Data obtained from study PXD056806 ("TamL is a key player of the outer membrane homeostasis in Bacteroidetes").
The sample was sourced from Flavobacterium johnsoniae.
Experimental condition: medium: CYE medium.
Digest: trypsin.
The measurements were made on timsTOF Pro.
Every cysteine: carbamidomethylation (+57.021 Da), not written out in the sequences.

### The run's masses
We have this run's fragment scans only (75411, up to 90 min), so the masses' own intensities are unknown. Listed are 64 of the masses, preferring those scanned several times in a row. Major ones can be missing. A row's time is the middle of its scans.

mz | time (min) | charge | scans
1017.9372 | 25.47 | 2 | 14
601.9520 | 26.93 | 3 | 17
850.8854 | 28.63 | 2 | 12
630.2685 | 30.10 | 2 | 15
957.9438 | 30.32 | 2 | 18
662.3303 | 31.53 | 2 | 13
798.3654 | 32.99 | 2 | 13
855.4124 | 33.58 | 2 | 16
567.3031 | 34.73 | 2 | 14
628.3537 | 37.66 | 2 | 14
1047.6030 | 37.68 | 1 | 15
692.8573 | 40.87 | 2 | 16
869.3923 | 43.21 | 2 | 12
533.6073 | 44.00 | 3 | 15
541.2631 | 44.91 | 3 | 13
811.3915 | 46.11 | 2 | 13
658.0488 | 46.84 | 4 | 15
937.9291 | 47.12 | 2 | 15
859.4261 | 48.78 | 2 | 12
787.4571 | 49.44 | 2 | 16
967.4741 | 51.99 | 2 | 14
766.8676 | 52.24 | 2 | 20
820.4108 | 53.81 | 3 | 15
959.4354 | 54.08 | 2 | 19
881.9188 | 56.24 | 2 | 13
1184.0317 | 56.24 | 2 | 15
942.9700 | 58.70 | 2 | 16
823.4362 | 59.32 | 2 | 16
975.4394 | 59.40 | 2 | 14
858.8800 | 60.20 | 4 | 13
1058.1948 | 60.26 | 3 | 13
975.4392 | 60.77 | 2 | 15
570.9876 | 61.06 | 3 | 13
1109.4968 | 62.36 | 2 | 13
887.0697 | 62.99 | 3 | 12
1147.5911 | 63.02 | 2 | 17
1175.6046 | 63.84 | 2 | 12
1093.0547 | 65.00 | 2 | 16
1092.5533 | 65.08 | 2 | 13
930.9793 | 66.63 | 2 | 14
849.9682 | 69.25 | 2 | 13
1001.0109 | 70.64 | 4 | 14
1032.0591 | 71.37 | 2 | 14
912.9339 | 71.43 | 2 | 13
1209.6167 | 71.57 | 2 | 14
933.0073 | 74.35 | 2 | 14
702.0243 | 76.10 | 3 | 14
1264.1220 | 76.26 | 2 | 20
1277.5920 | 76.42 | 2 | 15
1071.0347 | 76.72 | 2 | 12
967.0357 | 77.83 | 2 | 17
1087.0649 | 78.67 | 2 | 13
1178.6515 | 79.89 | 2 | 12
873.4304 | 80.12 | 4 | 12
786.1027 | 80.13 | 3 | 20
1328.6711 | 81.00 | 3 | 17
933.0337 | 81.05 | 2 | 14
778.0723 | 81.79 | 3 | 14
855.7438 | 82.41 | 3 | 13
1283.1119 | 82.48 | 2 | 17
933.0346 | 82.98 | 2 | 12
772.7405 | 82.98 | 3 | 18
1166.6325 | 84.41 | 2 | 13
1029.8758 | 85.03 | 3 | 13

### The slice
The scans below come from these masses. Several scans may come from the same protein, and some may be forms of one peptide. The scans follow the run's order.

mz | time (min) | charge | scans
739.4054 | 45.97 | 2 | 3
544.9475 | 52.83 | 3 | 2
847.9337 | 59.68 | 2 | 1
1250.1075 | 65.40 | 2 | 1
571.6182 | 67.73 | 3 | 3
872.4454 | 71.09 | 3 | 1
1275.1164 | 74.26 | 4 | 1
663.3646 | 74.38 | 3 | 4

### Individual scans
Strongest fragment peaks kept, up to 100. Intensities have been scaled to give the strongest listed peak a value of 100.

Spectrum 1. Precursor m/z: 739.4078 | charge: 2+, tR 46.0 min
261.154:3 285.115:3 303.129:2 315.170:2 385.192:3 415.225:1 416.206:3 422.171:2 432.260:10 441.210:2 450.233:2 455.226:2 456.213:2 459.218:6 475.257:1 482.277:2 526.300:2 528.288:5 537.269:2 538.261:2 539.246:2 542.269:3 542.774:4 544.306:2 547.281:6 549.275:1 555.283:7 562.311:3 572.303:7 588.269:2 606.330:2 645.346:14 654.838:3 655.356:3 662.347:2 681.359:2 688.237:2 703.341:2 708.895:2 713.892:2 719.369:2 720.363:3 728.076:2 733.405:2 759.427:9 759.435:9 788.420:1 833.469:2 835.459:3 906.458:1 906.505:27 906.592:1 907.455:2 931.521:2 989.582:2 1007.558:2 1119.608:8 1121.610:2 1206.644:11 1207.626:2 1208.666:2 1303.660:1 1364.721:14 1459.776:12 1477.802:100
Leading candidate: LGTSNVFIVDKER
Reliability: 0.99
Alternatives: n/a
Source protein: Uncharacterized protein (Fjoh_1662, A5FJB9)
Explained peaks:
* 1477.802 = precursor
* 906.505 = y7
* 1364.721 = y12
* 645.346 = y11-18^2+
* 1206.644 = y10
* 432.260 = y3
* 759.435 = y6
* 1119.608 = y9
* 572.303 = b6
* 555.283 = b6-17
* 547.281 = y4
* 455.226 = b5-18
* 931.521 = b9
* 544.306 = a6
* 303.129 = TSN internal
* 456.213 = b5-17
* 719.369 = b7
* 415.225 = y3-17
* 475.257 = FIVD internal

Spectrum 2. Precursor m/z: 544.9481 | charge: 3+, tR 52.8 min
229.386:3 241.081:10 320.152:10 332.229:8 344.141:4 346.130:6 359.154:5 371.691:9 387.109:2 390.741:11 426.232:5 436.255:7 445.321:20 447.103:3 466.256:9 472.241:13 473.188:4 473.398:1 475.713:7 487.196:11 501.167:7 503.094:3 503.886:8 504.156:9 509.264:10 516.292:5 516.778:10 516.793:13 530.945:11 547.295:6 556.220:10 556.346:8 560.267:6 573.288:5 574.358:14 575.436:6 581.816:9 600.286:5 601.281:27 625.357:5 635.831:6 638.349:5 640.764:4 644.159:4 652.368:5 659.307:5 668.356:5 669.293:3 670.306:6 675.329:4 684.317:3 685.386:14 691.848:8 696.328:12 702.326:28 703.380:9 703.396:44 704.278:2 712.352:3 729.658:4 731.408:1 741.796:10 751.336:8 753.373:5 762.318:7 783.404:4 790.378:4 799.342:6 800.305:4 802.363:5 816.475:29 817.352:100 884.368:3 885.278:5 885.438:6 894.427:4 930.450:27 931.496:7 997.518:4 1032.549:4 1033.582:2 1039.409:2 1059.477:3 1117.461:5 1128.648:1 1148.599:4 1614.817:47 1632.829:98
Leading candidate: KDDIETDIEELGKK
Reliability: 0.99
Alternatives: n/a
Source protein: Diaminopimelate decarboxylase (lysA, A5FHY9)
Explained peaks:
* 817.352 = b7
* 1632.829 = precursor
* 703.396 = y6
* 816.475 = y7
* 702.326 = b6
* 601.281 = b5
* 930.450 = b8
* 574.358 = y5
* 685.386 = y6-18
* 472.241 = b4
* 516.778 = y9^2+
* 466.256 = y8^2+
* 556.346 = y5-18
* 332.229 = y3
* 931.496 = y8
* 799.342 = b7-18
* 359.154 = b3
* 573.288 = a5
* 1032.549 = y9
* 344.141 = DDI internal
* 473.188 = DDIE internal
* 684.317 = b6-18
* 1059.477 = b9

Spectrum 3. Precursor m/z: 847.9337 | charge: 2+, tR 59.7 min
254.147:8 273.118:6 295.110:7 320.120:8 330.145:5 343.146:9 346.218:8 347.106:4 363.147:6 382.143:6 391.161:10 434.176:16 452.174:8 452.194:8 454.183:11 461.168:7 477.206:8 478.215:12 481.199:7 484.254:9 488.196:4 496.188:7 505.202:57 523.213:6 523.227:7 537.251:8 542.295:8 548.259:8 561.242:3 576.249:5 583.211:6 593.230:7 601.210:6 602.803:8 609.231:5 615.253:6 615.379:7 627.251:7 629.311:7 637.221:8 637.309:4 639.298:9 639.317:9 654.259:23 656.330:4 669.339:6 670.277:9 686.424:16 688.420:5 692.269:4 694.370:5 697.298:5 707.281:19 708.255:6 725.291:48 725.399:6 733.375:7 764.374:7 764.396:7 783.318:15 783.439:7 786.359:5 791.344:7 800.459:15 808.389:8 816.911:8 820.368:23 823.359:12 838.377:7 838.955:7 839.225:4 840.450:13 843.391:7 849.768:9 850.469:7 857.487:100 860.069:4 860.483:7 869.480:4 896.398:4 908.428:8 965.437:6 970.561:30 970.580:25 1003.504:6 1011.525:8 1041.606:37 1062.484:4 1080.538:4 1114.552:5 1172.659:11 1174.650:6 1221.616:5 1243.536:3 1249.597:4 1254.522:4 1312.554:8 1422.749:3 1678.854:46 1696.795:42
Leading candidate: SNASYMAIGNAQQLVK
Reliability: 0.99
Alternatives: n/a
Source protein: Replication-associated recombination protein A (SAMN05444388_103400, A0A1M5LAJ1)
Explained peaks:
* 857.487 = y8
* 505.202 = b5-18
* 725.291 = b7
* 1041.606 = y10
* 970.561 = y9
* 820.368 = b8-18
* 654.259 = b6
* 707.281 = b7-18
* 686.424 = y6
* 800.459 = y7
* 840.450 = y8-17
* 1172.659 = y11
* 637.221 = b6-17
* 615.379 = y5
* 838.377 = b8
* 783.439 = y7-17
* 295.110 = YM internal
* 523.213 = b5
* 382.143 = SYM internal
* 273.118 = b3
* 708.255 = b7-17
* 697.298 = a7
* 1062.484 = b11-18
* 1422.749 = y13

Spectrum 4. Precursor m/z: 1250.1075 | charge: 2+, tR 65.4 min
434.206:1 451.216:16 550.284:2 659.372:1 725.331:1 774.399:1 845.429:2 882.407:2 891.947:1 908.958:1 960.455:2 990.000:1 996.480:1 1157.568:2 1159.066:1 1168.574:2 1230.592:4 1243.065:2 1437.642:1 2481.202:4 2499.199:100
Leading candidate: no peptide assigned

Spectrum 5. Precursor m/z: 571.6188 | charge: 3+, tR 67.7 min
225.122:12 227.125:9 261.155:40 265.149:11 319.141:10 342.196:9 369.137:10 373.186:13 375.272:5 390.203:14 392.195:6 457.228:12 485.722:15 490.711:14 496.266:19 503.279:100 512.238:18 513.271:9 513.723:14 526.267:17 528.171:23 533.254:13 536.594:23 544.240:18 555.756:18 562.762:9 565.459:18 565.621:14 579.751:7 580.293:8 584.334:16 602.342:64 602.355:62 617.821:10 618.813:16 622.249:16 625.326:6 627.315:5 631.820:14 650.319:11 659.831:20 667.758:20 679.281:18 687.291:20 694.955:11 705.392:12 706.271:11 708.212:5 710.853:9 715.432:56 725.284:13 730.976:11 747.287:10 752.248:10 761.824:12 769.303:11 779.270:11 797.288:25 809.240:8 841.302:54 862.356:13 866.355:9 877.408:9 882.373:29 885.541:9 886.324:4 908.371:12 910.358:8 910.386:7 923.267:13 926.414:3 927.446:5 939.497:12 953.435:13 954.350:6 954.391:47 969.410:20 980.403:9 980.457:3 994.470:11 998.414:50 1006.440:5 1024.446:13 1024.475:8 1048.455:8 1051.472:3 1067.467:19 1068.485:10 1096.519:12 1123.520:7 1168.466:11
Leading candidate: not identified

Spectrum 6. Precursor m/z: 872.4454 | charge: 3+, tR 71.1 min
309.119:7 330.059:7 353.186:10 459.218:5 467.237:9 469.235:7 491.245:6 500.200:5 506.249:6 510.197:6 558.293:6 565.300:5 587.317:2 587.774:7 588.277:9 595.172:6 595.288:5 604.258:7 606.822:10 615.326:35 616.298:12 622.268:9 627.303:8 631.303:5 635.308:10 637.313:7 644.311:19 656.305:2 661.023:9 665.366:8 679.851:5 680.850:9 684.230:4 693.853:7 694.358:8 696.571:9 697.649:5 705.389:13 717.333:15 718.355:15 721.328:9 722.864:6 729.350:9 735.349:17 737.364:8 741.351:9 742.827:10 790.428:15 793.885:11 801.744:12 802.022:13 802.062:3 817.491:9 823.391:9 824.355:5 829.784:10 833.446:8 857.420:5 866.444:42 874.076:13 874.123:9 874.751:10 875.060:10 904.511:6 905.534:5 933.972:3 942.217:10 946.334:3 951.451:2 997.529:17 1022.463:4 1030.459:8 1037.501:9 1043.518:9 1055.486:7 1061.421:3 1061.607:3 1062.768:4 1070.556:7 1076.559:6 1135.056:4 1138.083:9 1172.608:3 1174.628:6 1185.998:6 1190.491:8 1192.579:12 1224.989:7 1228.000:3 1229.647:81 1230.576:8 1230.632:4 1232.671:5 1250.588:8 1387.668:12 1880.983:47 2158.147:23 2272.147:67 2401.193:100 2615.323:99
Leading candidate: TLEDYISQSHLVGPNGSLTQQISK
Reliability: 0.99
Alternatives: n/a
Source protein: Replication-associated recombination protein A (SAMN05444388_103400, A0A1M5LAJ1)
Explained peaks:
* 2401.193 = y22
* 2615.323 = precursor
* 1229.647 = y12
* 2272.147 = y21
* 1880.983 = y18
* 866.444 = precursor-18^3+
* 615.326 = y12^2+
* 644.311 = b11^2+
* 997.529 = y19^2+
* 735.349 = b6
* 717.333 = b6-18
* 1192.579 = y22-17^2+
* 635.308 = b11-18^2+
* 606.822 = y12-17^2+
* 817.491 = y7
* 622.268 = b5
* 588.277 = b10^2+ 13C
* 694.358 = b12^2+ 13C
* 833.446 = y16^2+
* 587.774 = b10^2+
* 604.258 = b5-18
* 1070.556 = y20-17^2+
* 693.853 = b12^2+
* 904.511 = y8
* 1135.056 = b21^2+
* 1172.608 = y11

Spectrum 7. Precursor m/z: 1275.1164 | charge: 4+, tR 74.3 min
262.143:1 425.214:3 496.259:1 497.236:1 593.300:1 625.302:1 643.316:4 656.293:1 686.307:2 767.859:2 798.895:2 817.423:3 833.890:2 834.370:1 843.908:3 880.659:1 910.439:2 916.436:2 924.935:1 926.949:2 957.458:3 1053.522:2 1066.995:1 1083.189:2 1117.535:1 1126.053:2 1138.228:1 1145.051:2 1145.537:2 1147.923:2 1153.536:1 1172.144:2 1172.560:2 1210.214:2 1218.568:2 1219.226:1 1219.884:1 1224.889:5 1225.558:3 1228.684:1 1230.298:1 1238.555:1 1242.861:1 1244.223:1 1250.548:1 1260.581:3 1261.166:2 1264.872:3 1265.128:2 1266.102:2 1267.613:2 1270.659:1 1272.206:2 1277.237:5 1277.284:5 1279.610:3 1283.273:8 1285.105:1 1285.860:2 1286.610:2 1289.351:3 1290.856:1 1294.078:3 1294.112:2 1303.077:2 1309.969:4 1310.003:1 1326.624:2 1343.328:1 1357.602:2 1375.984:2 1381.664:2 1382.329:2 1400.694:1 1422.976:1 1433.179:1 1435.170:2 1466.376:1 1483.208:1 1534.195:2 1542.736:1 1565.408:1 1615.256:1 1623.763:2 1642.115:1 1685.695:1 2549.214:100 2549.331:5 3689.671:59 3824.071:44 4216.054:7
Leading candidate: unidentified

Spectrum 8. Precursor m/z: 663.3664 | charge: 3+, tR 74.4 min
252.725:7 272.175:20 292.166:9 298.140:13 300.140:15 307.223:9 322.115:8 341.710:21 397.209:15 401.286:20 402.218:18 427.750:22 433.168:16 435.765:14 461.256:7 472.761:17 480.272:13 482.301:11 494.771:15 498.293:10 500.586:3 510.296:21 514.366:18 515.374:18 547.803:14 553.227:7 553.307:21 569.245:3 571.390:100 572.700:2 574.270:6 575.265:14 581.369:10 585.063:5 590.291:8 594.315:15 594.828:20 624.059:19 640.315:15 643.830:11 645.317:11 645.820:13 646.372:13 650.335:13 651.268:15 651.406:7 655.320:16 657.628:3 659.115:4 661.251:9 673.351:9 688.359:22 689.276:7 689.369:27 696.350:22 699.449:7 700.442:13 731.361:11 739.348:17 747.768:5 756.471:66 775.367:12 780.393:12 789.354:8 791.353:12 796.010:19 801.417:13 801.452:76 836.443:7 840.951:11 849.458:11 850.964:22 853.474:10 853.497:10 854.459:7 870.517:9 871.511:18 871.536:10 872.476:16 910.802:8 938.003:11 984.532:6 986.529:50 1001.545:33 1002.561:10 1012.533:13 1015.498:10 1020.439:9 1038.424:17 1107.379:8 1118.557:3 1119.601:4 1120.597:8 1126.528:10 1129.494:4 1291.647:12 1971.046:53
Leading candidate: YKPAEVLWMNGQGILIR
Reliability: 0.99
Alternatives: n/a
Source protein: Diaminopimelate decarboxylase (lysA, A5FHY9)
Explained peaks:
* 571.390 = y5
* 801.452 = b7
* 756.471 = y7
* 1001.545 = y9
* 688.359 = b6
* 341.710 = y6-17^2+
* 401.286 = y3
* 514.366 = y4
* 397.209 = PAEV internal
* 594.315 = y10^2+
* 435.765 = y8^2+
* 298.140 = PAE internal
* 645.820 = b11^2+ 13C
* 645.317 = b11^2+
* 853.497 = y8-17
* 870.517 = y8
* 292.166 = b2
* 699.449 = y6
* 984.532 = y9-17
* 1118.557 = b9

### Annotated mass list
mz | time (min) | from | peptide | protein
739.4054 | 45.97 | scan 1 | LGTSNVFIVDKER | Uncharacterized protein (A5FJB9)
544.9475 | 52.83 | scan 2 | KDDIETDIEELGKK | lysA
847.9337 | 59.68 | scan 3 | SNASYMAIGNAQQLVK | Replication-associated recombination protein A (A0A1M5LAJ1)
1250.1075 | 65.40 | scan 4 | unlabelled | -
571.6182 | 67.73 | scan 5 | unlabelled | -
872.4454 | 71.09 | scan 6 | TLEDYISQSHLVGPNGSLTQQISK | Replication-associated recombination protein A (A0A1M5LAJ1)
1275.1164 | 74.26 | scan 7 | unlabelled | -
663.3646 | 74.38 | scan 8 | YKPAEVLWMNGQGILIR | lysA

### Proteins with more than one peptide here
- Scans 2 and 8: 2 peptides of Diaminopimelate decarboxylase (lysA, A5FHY9). These scans cover residues 225-238 and 368-384 of its 407 residues.
- Scans 3 and 6: 2 peptides of Replication-associated recombination protein A (SAMN05444388_103400, A0A1M5LAJ1). These scans cover residues 13-36 and 331-346 of its 425 residues.